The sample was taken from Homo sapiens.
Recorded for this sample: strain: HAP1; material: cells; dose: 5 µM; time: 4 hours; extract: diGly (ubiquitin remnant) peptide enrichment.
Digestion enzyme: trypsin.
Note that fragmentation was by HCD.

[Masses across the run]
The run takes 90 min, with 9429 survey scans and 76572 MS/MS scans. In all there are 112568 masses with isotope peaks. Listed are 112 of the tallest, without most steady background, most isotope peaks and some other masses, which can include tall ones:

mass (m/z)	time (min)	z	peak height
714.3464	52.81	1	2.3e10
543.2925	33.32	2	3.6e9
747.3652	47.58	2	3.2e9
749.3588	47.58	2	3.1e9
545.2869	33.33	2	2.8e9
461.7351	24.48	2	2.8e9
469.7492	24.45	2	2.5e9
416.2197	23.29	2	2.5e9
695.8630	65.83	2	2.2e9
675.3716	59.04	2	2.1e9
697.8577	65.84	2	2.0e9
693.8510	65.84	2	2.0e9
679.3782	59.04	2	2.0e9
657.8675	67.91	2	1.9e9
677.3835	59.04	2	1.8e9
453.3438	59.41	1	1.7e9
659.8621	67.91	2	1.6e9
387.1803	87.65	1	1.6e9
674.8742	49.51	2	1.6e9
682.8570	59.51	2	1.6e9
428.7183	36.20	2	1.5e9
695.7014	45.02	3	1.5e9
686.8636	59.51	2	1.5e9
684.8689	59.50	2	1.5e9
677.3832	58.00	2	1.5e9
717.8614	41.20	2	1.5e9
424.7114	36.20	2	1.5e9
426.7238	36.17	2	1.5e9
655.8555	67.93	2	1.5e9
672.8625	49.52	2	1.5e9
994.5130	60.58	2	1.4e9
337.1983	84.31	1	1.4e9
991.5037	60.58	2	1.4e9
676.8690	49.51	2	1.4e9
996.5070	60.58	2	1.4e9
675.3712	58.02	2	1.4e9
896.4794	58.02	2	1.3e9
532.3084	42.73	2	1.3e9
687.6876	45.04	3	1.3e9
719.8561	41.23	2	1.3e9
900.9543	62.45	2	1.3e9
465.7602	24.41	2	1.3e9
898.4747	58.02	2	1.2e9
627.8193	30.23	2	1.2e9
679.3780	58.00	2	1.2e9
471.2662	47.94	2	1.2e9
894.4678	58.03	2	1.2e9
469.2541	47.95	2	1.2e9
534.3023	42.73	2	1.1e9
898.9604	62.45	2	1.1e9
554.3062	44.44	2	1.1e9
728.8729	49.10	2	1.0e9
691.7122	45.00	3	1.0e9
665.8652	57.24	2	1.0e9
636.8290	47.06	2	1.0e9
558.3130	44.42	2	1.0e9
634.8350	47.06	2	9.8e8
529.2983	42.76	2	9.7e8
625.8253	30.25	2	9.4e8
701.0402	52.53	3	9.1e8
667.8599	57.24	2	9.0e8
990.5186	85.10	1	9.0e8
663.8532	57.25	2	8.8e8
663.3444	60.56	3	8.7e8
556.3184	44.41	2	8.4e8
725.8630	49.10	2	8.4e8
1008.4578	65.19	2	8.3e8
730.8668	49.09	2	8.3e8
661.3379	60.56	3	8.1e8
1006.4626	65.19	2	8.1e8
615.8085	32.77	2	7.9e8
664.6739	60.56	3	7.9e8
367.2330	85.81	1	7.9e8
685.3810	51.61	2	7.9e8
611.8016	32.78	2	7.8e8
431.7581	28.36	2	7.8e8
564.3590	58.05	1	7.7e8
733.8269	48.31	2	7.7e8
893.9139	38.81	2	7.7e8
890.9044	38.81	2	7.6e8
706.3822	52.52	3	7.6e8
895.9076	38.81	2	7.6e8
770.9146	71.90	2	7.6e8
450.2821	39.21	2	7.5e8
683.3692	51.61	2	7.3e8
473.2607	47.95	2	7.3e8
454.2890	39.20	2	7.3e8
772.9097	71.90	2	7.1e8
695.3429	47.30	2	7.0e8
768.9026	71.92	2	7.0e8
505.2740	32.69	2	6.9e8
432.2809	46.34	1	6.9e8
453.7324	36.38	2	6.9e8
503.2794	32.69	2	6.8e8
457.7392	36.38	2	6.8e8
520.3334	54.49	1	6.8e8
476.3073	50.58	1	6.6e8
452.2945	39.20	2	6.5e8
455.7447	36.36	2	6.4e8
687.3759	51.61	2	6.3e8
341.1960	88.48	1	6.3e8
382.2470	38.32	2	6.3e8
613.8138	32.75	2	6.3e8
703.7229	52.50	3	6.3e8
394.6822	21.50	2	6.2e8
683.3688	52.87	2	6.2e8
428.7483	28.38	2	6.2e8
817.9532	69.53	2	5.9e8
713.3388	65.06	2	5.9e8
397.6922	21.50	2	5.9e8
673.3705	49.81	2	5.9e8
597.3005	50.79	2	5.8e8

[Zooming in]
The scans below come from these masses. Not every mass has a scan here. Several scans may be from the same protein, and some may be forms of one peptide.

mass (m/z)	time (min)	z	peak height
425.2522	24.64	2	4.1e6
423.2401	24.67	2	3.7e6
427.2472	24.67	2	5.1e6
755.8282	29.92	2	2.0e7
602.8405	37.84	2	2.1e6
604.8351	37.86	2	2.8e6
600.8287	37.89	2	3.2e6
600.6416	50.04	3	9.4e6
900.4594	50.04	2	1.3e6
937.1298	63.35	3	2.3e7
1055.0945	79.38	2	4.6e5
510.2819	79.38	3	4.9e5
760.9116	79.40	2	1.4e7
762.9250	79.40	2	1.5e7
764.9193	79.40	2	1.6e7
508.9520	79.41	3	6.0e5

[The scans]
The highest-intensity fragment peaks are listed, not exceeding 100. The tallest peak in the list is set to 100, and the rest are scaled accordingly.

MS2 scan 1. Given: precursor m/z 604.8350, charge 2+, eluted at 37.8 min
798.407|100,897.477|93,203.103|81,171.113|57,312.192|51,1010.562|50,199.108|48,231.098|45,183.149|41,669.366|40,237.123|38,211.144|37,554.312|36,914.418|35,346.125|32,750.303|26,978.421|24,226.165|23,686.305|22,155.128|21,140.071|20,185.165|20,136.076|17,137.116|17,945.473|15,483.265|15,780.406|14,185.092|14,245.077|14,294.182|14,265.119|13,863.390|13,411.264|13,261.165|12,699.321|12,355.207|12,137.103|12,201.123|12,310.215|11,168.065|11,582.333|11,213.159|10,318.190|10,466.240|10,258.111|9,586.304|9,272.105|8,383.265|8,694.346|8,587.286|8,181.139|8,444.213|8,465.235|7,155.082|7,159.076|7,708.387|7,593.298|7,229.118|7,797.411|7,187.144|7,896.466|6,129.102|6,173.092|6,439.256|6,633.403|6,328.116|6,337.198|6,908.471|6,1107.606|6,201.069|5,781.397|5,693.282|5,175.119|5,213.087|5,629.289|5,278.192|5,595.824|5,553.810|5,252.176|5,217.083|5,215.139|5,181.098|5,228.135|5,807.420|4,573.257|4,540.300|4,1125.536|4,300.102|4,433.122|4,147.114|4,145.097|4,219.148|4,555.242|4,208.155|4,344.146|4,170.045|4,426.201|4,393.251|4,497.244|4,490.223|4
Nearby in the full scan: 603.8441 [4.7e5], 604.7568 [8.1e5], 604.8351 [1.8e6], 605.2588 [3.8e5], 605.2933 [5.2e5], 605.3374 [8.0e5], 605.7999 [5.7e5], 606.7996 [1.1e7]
Assigned peaks:
155.13  y1
226.17  y2
355.21  y3
483.27  y4
582.33  y5
669.37  y6
798.41  y7
897.48  y8
1010.56  y9
1107.61  y10
554.31  y10 2+
199.11  b2
312.19  b3
411.26  b4
540.30  b5
137.12  y1-H2O
208.16  y2-H2O
337.20  y3-H2O
466.24  y4-NH3
780.41  y7-H2O
181.10  b2-H2O
294.18  b3-H2O
393.25  b4-H2O
708.39  b7-H2O
171.11  a2
383.27  a4
595.82  prec-H2O 2+
183.15  PL-CO internal
185.17  LV-CO internal
201.12  VE-CO internal
211.14  PL internal
213.16  LV internal
217.08  ES internal
228.14  VQ internal
229.12  VE internal
258.11  QE internal
310.22  PLV internal
439.26  PLVE internal
Suggested sequence: TPLVESVQEAK[Label:13C(6)15N(2)]
Confidence: confident, 99%
From: DNA annealing helicase and endonuclease ZRANB3 (ZRANB3, Q5FWF4)

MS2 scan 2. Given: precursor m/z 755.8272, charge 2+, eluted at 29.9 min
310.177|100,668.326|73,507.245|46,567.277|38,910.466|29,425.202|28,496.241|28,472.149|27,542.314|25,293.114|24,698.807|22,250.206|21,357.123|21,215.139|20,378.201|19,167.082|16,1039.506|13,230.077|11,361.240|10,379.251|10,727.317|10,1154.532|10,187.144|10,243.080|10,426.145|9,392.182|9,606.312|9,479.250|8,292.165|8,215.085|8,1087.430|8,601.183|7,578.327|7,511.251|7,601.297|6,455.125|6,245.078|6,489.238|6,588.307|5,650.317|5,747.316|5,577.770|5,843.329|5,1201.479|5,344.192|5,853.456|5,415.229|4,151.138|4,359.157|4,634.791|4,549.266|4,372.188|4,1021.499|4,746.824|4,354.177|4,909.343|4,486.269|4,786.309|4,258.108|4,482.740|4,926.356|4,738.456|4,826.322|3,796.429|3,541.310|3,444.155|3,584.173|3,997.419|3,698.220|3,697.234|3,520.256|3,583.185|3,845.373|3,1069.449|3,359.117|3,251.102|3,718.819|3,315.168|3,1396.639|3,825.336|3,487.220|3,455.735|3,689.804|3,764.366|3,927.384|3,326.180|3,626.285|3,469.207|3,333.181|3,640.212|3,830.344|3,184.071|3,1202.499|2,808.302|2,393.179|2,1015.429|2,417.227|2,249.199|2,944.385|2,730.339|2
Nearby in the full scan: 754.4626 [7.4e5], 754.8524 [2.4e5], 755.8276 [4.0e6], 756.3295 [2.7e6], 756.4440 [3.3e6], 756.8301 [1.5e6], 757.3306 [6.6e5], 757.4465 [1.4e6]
Assigned peaks:
310.18  y2
425.20  y3
496.24  y4
567.28  y5
668.33  y6
910.47  y7
455.74  y7 2+
1039.51  y8
520.26  y8 2+
1154.53  y9
577.77  y9 2+
634.79  y10 2+
243.08  b2
357.12  b3
472.15  b4
843.33  b6
944.39  b7
1201.48  b10
292.17  y2-H2O
549.27  y5-H2O
650.32  y6-H2O
1021.50  y8-H2O
511.25  y8-H2O 2+
455.13  b4-NH3
583.19  b5-H2O
215.09  a2
444.16  a4
746.82  prec-H2O 2+
747.32  prec-NH3 2+
230.08  ND internal
245.08  DE internal
258.11  AAD internal
326.18  K[GG]T-H2O internal
344.19  K[GG]T internal
354.18  EK[GG]-H2O internal
359.16  TAAD internal
372.19  EK[GG] internal
415.23  K[GG]TA internal
486.27  K[GG]TAA internal
Suggested sequence: [Gln->pyro-Glu]-QMNDEK[GG]TAADYK
Confidence: confident, 99%
From: Ubiquitin-like protein NEDD8 (NEDD8, Q15843)

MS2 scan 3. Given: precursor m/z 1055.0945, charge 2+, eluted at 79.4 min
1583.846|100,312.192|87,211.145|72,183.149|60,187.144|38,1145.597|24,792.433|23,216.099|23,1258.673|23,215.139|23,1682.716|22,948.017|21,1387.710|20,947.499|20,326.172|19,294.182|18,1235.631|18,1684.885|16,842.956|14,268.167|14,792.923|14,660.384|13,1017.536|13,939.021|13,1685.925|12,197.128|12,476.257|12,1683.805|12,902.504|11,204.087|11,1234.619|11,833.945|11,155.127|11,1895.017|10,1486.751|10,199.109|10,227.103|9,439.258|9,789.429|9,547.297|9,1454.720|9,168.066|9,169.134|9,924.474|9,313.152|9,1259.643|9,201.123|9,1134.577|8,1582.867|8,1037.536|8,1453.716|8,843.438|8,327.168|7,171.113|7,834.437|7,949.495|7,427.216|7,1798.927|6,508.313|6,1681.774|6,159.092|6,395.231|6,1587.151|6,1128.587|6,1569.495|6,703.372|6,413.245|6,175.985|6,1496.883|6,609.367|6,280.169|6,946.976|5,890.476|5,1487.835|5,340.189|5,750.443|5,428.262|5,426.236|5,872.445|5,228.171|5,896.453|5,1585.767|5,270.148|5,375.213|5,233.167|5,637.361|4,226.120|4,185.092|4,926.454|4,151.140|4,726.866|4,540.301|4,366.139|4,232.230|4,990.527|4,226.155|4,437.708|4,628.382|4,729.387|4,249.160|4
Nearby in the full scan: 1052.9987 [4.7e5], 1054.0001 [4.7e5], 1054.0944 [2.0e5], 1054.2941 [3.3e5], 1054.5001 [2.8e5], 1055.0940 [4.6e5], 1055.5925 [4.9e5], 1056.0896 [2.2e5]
Assigned peaks:
155.13  y1
375.21  y3
476.26  y4
547.30  y5
660.38  y6
789.43  y7
902.50  y8
1017.54  y9
1145.60  y10
1258.67  y11
1387.71  y12
1583.85  y14
792.43  y14 2+
1684.89  y15
842.96  y15 2+
1895.02  y17
948.02  y17 2+
215.14  b2
312.19  b3
1128.59  y10-NH3
833.95  y15-H2O 2+
834.44  y15-NH3 2+
890.48  y16-H2O 2+
939.02  y17-H2O 2+
197.13  b2-H2O
294.18  b3-H2O
508.31  b5-H2O
187.14  a2
171.11  TP-CO internal
183.15  IP-CO internal
199.11  TP internal
211.15  IP internal
326.17  PVE internal
427.22  TPVE internal
439.26  PVEI internal
637.36  PLTPVE internal
Suggested sequence: TIPLTPVEIQDLELATGYK[Label:13C(6)15N(2)]
Confidence: probable, 90%
From: Interleukin-27 receptor subunit alpha (IL27RA, Q6UWB1)

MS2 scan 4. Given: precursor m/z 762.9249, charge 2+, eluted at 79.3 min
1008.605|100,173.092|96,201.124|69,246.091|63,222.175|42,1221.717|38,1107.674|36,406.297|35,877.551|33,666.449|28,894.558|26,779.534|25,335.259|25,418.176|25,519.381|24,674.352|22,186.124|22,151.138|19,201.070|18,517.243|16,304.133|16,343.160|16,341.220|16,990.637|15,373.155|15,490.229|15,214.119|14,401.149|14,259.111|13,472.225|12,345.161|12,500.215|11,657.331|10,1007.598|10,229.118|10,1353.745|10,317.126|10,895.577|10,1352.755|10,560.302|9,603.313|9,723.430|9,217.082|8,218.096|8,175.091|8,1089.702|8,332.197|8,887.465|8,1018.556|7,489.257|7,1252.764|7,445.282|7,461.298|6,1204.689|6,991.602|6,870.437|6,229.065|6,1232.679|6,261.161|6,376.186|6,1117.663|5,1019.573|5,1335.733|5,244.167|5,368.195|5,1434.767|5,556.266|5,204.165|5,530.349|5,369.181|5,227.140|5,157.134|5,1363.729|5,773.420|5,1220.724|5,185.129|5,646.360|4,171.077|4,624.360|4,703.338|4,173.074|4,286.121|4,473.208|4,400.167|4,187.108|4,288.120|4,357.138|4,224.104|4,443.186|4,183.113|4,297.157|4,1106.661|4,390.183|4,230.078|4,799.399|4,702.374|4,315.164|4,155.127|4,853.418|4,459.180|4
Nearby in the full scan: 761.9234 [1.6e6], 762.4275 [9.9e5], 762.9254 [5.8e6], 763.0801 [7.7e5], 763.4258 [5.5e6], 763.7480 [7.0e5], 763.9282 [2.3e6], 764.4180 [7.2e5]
Assigned peaks:
151.14  y1
222.18  y2
335.26  y3
406.30  y4
519.38  y5
666.45  y6
779.53  y7
894.56  y8
1008.61  y9
1107.67  y10
1221.72  y11
1352.76  y12
173.09  b2
304.13  b3
418.18  b4
517.24  b5
204.17  y2-H2O
1204.69  y11-NH3
1335.73  y12-NH3
286.12  b3-H2O
400.17  b4-H2O
401.15  b4-NH3
500.22  b5-NH3
390.18  a4
157.13  LA-CO internal
185.13  LA internal
186.12  NV-CO internal
201.12  DL-CO internal
214.12  NV internal
218.10  MN-CO internal
229.12  DL internal
230.08  ND internal
246.09  MN internal
261.16  LF internal
317.13  AMN internal
332.20  FLA internal
343.16  NDL internal
345.16  MNV internal
376.19  DLF internal
443.19  NVND internal
445.28  LFLA internal
490.23  NDLF internal
Suggested sequence: TAMNVNDLFLAIAK[Label:2H(4)]
Confidence: confident, 99%
From: Ras-related protein Rab-5B (RAB5B, P61020)

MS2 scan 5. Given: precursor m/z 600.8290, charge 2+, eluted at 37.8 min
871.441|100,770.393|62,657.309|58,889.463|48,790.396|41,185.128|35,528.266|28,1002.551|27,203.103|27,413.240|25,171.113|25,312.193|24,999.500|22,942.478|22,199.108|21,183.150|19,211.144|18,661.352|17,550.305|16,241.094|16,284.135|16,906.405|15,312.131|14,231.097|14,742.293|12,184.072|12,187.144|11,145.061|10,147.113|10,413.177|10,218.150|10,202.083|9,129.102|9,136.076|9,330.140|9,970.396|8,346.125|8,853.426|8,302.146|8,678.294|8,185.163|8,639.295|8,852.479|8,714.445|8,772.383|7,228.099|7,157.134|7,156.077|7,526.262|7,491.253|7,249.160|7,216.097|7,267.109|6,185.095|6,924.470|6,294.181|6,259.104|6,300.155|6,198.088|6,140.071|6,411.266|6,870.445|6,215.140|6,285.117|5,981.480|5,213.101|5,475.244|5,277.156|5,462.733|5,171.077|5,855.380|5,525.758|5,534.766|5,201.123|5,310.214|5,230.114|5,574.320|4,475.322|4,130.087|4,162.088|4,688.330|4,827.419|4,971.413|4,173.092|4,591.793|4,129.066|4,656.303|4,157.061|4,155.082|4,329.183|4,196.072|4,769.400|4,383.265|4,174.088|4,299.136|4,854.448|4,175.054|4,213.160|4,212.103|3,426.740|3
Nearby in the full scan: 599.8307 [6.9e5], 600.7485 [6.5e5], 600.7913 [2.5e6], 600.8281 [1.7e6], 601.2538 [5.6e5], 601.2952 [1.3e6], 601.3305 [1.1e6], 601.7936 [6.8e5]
Against scan 1, the neutral mass is about 8.01 Da lighter. The peaks in common include that scan's b2, b3 and b4. Moved by the same mass: scan 1's y1 to 147.11, y2 to 218.15, y5 to 574.32, y6 to 661.35, y7 to 790.40.
Assigned peaks:
147.11  y1
218.15  y2
574.32  y5
661.35  y6
790.40  y7
889.46  y8
1002.55  y9
550.31  y10 2+
199.11  b2
312.19  b3
411.27  b4
129.10  y1-H2O
130.09  y1-NH3
201.12  y2-NH3
329.18  y3-H2O
772.38  y7-H2O
294.18  b3-H2O
171.11  a2
383.27  a4
310.21  PLV internal
Suggested sequence: TPLVESVQEAK
Confidence: confident, 99%
From: DNA annealing helicase and endonuclease ZRANB3 (ZRANB3, Q5FWF4)

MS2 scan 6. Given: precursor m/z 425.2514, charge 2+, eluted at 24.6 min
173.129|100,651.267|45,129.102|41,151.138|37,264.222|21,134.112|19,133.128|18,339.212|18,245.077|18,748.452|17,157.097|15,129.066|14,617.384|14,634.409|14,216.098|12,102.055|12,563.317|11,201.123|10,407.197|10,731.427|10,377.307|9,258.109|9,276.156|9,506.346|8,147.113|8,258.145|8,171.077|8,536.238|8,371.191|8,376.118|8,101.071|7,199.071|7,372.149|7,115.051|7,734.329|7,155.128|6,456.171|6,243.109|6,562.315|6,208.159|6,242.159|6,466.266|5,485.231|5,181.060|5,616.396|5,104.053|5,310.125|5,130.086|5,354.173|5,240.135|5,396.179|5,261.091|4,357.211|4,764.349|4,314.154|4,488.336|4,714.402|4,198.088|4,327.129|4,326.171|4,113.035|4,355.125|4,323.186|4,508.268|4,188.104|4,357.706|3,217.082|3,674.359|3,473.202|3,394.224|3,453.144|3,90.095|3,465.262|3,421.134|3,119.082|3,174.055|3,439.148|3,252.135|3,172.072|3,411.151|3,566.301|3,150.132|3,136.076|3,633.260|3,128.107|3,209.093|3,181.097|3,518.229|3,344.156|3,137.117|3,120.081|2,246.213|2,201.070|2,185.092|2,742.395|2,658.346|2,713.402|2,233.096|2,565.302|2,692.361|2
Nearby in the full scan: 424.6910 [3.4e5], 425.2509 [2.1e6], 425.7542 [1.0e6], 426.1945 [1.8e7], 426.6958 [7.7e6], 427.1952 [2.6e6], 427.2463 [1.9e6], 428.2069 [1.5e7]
Assigned peaks:
151.14  y1
264.22  y2
377.31  y3
506.35  y4
634.41  y5
748.45  y6
216.10  b2
344.16  b3
473.20  b4
133.13  y1-H2O
134.11  y1-NH3
246.21  y2-H2O
488.34  y4-H2O
616.40  y5-H2O
617.38  y5-NH3
731.43  y6-NH3
198.09  b2-H2O
199.07  b2-NH3
327.13  b3-NH3
456.17  b4-NH3
188.10  a2
371.19  QEI internal
372.15  NQE internal
101.07  imm(Q)
102.06  imm(E)
Suggested sequence: TNQEILK[Label:2H(4)]
Confidence: confident, 99%
From: Ral GTPase-activating protein subunit beta (RALGAPB, Q86X10)

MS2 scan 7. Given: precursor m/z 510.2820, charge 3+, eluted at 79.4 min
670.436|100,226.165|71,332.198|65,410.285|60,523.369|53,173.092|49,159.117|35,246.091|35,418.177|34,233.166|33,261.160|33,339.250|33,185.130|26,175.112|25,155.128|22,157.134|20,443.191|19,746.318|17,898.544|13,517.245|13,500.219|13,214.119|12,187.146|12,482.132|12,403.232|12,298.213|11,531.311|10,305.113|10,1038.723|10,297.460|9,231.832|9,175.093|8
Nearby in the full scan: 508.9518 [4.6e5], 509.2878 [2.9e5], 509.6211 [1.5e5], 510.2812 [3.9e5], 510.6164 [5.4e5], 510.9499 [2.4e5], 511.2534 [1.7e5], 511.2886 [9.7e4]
Compared with scan 4, this peptide measures about 3.99 Da heavier. The peaks in common include scan 4's b2, b4 and b5. Moved by the same mass: that scan's y1 to 155.13, y2 to 226.17, y3 to 339.25, y4 to 410.29, y5 to 523.37.
Assigned peaks:
155.13  y1
226.17  y2
339.25  y3
410.29  y4
523.37  y5
670.44  y6
898.54  y8
173.09  b2
418.18  b4
517.25  b5
746.32  b7
500.22  b5-NH3
157.13  LA-CO internal
185.13  LA internal
214.12  NV internal
233.17  LF-CO internal
246.09  MN internal
261.16  LF internal
298.21  LAI internal
332.20  FLA internal
443.19  NVND internal
Suggested sequence: TAMNVNDLFLAIAK[Label:13C(6)15N(2)]
Confidence: confident, 99%
From: Ras-related protein Rab-5B (RAB5B, P61020)

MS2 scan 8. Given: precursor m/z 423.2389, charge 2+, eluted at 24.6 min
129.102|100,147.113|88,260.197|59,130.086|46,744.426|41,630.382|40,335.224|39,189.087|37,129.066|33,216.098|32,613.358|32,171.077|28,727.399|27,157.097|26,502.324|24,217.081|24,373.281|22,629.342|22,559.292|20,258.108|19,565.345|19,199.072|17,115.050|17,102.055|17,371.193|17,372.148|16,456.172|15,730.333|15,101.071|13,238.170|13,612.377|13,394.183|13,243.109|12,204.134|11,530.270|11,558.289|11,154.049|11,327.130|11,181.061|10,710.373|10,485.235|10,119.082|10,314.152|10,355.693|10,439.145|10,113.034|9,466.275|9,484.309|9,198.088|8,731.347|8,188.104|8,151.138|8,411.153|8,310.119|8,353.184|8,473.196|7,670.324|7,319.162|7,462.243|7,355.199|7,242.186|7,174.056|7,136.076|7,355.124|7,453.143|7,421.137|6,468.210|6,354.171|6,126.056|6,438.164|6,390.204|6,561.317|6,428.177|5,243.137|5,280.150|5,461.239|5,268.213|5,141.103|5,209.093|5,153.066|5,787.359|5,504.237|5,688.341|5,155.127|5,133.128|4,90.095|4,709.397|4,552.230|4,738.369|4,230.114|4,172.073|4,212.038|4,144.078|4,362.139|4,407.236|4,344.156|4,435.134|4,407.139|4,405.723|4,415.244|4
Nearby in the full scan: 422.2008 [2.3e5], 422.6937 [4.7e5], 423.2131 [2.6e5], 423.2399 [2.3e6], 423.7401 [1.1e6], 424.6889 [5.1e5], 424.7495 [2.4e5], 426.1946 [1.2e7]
Against scan 6, this peptide measures about 4.02 Da lighter. The peaks in common include that scan's b2, b3 and b4. Moved by the same mass: scan 6's y1 to 147.11, y2 to 260.20, y3 to 373.28, y4 to 502.32, y5 to 630.38.
Assigned peaks:
147.11  y1
260.20  y2
373.28  y3
502.32  y4
630.38  y5
744.43  y6
216.10  b2
344.16  b3
473.20  b4
129.10  y1-H2O
130.09  y1-NH3
242.19  y2-H2O
484.31  y4-H2O
612.38  y5-H2O
613.36  y5-NH3
727.40  y6-NH3
198.09  b2-H2O
199.07  b2-NH3
327.13  b3-NH3
456.17  b4-NH3
188.10  a2
353.18  QEI-H2O internal
371.19  QEI internal
372.15  NQE internal
485.24  NQEI internal
101.07  imm(Q)
102.06  imm(E)
Suggested sequence: TNQEILK
Confidence: confident, 99%
From: Ral GTPase-activating protein subunit beta (RALGAPB, Q86X10)

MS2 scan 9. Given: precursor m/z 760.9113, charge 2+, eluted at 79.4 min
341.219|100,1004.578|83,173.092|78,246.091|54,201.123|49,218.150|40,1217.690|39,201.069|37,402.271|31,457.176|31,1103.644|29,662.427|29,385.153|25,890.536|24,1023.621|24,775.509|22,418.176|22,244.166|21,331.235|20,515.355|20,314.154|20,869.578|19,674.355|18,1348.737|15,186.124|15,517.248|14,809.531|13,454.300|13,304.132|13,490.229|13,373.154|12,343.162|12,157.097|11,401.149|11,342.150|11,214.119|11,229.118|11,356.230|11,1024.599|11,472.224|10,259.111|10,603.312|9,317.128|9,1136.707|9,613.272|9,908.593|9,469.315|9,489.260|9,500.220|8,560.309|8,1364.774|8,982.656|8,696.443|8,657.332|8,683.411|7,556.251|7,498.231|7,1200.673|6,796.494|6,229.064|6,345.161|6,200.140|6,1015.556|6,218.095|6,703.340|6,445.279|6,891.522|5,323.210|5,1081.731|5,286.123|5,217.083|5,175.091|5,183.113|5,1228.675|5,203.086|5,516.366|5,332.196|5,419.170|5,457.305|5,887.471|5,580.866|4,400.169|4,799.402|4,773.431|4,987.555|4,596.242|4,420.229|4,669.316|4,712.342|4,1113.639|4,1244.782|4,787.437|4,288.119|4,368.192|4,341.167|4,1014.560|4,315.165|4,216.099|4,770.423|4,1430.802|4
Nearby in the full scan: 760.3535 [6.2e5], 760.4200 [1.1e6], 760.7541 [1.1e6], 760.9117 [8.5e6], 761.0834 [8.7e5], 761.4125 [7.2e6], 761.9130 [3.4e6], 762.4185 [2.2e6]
Relative to scan 4, the neutral mass is about 4.03 Da lighter. Recurring here: scan 4's b2, b3, b4 and b5. Moved by the same mass: scan 4's y2 to 218.15, y3 to 331.24, y4 to 402.27, y5 to 515.36, y6 to 662.43.
Assigned peaks:
218.15  y2
331.24  y3
402.27  y4
515.36  y5
662.43  y6
775.51  y7
890.54  y8
1004.58  y9
1103.64  y10
1217.69  y11
1348.74  y12
173.09  b2
304.13  b3
418.18  b4
517.25  b5
200.14  y2-H2O
201.12  y2-NH3
987.56  y9-NH3
1200.67  y11-NH3
286.12  b3-H2O
400.17  b4-H2O
401.15  b4-NH3
500.22  b5-NH3
613.27  b6-H2O
175.09  AM-CO internal
186.12  NV-CO internal
203.09  AM internal
214.12  NV internal
218.10  MN-CO internal
229.12  DL internal
246.09  MN internal
317.13  AMN internal
332.20  FLA internal
343.16  NDL internal
345.16  MNV internal
445.28  LFLA internal
490.23  NDLF internal
Suggested sequence: TAMNVNDLFLAIAK
Confidence: confident, 99%
From: Ras-related protein Rab-5B (RAB5B, P61020)

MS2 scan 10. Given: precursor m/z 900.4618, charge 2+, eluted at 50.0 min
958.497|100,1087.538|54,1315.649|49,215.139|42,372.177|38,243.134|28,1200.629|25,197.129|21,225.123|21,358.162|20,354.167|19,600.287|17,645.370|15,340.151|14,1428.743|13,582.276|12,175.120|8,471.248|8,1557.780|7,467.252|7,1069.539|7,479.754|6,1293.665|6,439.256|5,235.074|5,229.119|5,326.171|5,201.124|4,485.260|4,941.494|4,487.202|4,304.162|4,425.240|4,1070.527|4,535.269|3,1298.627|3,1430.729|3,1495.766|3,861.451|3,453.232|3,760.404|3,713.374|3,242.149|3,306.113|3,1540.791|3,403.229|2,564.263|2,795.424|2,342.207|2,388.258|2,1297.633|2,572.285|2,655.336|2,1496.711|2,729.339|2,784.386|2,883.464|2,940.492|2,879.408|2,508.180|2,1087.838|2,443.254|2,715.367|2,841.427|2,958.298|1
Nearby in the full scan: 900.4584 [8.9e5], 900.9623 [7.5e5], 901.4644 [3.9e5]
Assigned peaks:
175.12  y1
304.16  y2
403.23  y3
645.37  y4
760.40  y5
861.45  y6
958.50  y7
479.75  y7 2+
1087.54  y8
1200.63  y9
1315.65  y10
1428.74  y11
1557.78  y12
243.13  b2
372.18  b3
485.26  b4
600.29  b5
713.37  b6
940.49  y7-H2O
1069.54  y8-H2O
1070.53  y8-NH3
535.27  y8-H2O 2+
1297.63  y10-H2O
1298.63  y10-NH3
225.12  b2-H2O
354.17  b3-H2O
467.25  b4-H2O
582.28  b5-H2O
215.14  a2
201.12  ID-CO internal
229.12  ID internal
340.15  EID-H2O internal
358.16  EID internal
471.25  IEID internal
784.39  PTDK[GG]VE internal
Suggested sequence: EIEIDIEPTDK[GG]VER
Confidence: confident, 99%
From: Ubiquitin-like protein NEDD8 (NEDD8, Q15843)

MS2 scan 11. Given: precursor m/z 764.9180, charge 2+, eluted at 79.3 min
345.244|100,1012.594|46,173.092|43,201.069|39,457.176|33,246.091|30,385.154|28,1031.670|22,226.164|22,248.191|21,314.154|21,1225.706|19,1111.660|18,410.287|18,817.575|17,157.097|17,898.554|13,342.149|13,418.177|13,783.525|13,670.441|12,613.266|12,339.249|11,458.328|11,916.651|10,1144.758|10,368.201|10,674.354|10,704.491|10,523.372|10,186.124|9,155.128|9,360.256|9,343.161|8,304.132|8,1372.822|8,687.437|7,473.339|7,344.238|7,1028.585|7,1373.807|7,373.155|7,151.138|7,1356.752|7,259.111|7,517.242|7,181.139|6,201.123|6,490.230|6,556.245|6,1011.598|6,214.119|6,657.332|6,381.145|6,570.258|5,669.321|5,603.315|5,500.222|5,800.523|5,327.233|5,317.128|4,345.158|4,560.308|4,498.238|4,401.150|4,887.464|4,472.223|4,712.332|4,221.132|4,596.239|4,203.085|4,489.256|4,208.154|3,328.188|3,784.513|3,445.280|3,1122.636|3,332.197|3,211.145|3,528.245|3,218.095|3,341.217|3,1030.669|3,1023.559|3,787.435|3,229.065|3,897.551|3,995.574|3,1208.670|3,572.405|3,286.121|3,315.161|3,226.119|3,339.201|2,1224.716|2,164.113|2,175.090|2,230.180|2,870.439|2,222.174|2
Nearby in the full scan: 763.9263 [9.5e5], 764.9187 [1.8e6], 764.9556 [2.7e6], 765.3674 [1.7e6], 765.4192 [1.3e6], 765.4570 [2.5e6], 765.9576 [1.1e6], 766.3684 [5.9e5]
The same neutral mass as scan 7, at another charge and at about the same time. Recurring here: scan 7's b5, y1, y2, y3, y4, y5, y6 and y8.
Assigned peaks:
155.13  y1
226.16  y2
339.25  y3
410.29  y4
523.37  y5
670.44  y6
783.53  y7
898.55  y8
1012.59  y9
1111.66  y10
1225.71  y11
1356.75  y12
173.09  b2
304.13  b3
418.18  b4
517.24  b5
208.15  y2-H2O
995.57  y9-NH3
1208.67  y11-NH3
286.12  b3-H2O
401.15  b4-NH3
500.22  b5-NH3
317.13  AMN internal
332.20  FLA internal
343.16  NDL internal
345.16  MNV internal
445.28  LFLA internal
490.23  NDLF internal
Suggested sequence: TAMNVNDLFLAIAK[Label:13C(6)15N(2)]
Confidence: confident, 99%
From: Ras-related protein Rab-5B (RAB5B, P61020)

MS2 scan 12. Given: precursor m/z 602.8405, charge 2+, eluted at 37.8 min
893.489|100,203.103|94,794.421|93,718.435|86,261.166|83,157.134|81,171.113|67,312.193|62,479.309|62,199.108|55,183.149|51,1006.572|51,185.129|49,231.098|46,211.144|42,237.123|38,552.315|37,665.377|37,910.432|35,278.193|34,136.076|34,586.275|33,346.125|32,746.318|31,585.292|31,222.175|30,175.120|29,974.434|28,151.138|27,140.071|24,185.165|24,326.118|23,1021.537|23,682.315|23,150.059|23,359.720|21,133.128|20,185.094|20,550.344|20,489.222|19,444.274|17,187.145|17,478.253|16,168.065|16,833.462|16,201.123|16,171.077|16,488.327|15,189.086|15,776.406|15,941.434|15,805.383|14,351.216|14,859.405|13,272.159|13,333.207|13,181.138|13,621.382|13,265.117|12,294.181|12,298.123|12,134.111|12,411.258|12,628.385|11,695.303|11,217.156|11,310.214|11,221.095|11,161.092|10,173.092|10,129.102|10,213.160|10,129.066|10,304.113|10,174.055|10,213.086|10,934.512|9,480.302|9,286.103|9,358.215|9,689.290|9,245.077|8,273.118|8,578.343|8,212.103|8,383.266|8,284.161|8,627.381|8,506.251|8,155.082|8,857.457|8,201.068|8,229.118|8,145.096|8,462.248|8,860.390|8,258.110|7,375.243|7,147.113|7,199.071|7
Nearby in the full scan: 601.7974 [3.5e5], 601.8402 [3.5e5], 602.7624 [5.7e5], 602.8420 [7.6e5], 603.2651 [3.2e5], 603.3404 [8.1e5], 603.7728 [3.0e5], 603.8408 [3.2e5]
Relative to scan 5, the neutral mass is about 4.02 Da heavier. Shared peaks include that scan's b2, b3 and b4. Shifted by that mass: scan 5's y1 to 151.14, y2 to 222.18, y5 to 578.34, y6 to 665.38, y7 to 794.42.
Assigned peaks:
151.14  y1
222.18  y2
351.22  y3
578.34  y5
665.38  y6
794.42  y7
893.49  y8
1006.57  y9
552.32  y10 2+
199.11  b2
312.19  b3
411.26  b4
133.13  y1-H2O
134.11  y1-NH3
333.21  y3-H2O
462.25  y4-NH3
776.41  y7-H2O
294.18  b3-H2O
171.11  a2
383.27  a4
310.21  PLV internal
Suggested sequence: TPLVESVQEAK[Label:2H(4)]
Confidence: confident, 99%
From: DNA annealing helicase and endonuclease ZRANB3 (ZRANB3, Q5FWF4)

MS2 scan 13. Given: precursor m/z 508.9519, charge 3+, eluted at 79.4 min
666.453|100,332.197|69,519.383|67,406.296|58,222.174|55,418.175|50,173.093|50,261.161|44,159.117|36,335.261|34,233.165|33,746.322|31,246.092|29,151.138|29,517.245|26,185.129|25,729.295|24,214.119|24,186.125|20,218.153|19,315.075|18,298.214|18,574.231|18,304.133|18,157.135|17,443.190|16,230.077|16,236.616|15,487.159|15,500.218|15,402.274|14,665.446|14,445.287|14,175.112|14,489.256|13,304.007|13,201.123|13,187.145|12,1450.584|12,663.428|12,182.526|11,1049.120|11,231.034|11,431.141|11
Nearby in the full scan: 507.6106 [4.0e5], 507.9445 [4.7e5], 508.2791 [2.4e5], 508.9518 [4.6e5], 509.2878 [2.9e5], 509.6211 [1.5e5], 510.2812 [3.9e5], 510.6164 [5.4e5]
The same neutral mass as scan 4, at another charge and at about the same time. Recurring here: that scan's b4, b5, y1, y2, y3, y4, y5 and y6.
Assigned peaks:
151.14  y1
222.17  y2
335.26  y3
406.30  y4
519.38  y5
666.45  y6
173.09  b2
304.13  b3
418.18  b4
517.25  b5
746.32  b7
500.22  b5-NH3
729.30  b7-NH3
157.14  LA-CO internal
185.13  LA internal
186.13  NV-CO internal
214.12  NV internal
230.08  ND internal
233.17  LF-CO internal
246.09  MN internal
261.16  LF internal
298.21  LAI internal
332.20  FLA internal
443.19  NVND internal
Suggested sequence: TAMNVNDLFLAIAK[Label:2H(4)]
Confidence: confident, 99%
From: Ras-related protein Rab-5B (RAB5B, P61020)

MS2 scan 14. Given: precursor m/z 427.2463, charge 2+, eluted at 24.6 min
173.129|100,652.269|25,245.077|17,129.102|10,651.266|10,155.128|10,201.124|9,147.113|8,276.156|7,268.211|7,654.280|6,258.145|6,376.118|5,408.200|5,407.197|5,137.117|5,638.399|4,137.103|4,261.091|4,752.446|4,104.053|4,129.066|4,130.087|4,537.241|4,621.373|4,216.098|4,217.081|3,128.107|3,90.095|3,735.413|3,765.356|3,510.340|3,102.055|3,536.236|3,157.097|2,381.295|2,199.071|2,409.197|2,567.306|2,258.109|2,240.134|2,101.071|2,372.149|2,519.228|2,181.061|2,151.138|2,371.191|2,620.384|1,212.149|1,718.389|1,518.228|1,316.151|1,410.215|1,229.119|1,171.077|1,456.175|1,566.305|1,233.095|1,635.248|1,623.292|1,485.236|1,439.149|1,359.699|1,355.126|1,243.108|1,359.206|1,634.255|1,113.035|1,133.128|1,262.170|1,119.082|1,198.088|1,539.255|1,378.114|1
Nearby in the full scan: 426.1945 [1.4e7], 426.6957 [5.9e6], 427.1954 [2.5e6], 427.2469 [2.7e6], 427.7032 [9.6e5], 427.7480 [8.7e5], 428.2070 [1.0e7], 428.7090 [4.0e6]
Relative to scan 8, the neutral mass is about 8.01 Da heavier. Recurring here: scan 8's b2. Moved by the same mass: scan 8's y1 to 155.13, y2 to 268.21, y3 to 381.30, y4 to 510.34, y5 to 638.40.
Assigned peaks:
155.13  y1
268.21  y2
381.30  y3
510.34  y4
638.40  y5
752.45  y6
216.10  b2
137.12  y1-H2O
620.38  y5-H2O
621.37  y5-NH3
735.41  y6-NH3
198.09  b2-H2O
199.07  b2-NH3
456.18  b4-NH3
101.07  imm(Q)
102.06  imm(E)
Suggested sequence: TNQEILK[Label:13C(6)15N(2)]
Confidence: probable, 90%
From: Ral GTPase-activating protein subunit beta (RALGAPB, Q86X10)

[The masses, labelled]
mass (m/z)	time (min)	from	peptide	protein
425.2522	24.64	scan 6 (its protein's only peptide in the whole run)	TNQEILK[Label:2H(4)]	RALGAPB (rests on one peptide)
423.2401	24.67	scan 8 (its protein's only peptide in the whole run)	TNQEILK	RALGAPB (rests on one peptide)
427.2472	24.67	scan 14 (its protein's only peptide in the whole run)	TNQEILK[Label:13C(6)15N(2)]	RALGAPB (rests on one peptide)
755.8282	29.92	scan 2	[Gln->pyro-Glu]-QMNDEK[GG]TAADYK	NEDD8
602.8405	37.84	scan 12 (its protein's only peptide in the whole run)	TPLVESVQEAK[Label:2H(4)]	ZRANB3 (rests on one peptide)
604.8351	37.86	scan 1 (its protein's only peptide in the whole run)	TPLVESVQEAK[Label:13C(6)15N(2)]	ZRANB3 (rests on one peptide)
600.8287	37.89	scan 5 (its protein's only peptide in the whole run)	TPLVESVQEAK	ZRANB3 (rests on one peptide)
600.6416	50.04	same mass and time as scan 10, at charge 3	EIEIDIEPTDK[GG]VER	NEDD8
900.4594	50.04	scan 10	EIEIDIEPTDK[GG]VER	NEDD8
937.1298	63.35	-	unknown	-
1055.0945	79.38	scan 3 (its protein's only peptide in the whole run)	TIPLTPVEIQDLELATGYK[Label:13C(6)15N(2)]	IL27RA (rests on one peptide)
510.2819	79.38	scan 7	TAMNVNDLFLAIAK[Label:13C(6)15N(2)]	RAB5B
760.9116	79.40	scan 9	TAMNVNDLFLAIAK	RAB5B
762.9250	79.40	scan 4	TAMNVNDLFLAIAK[Label:2H(4)]	RAB5B
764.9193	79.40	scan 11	TAMNVNDLFLAIAK[Label:13C(6)15N(2)]	RAB5B
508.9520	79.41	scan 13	TAMNVNDLFLAIAK[Label:2H(4)]	RAB5B

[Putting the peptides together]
- Scans 2 and 10: 2 peptides of Ubiquitin-like protein NEDD8 (NEDD8, Q15843). These scans cover residues 12-25 and 49-60 of its 81 residues.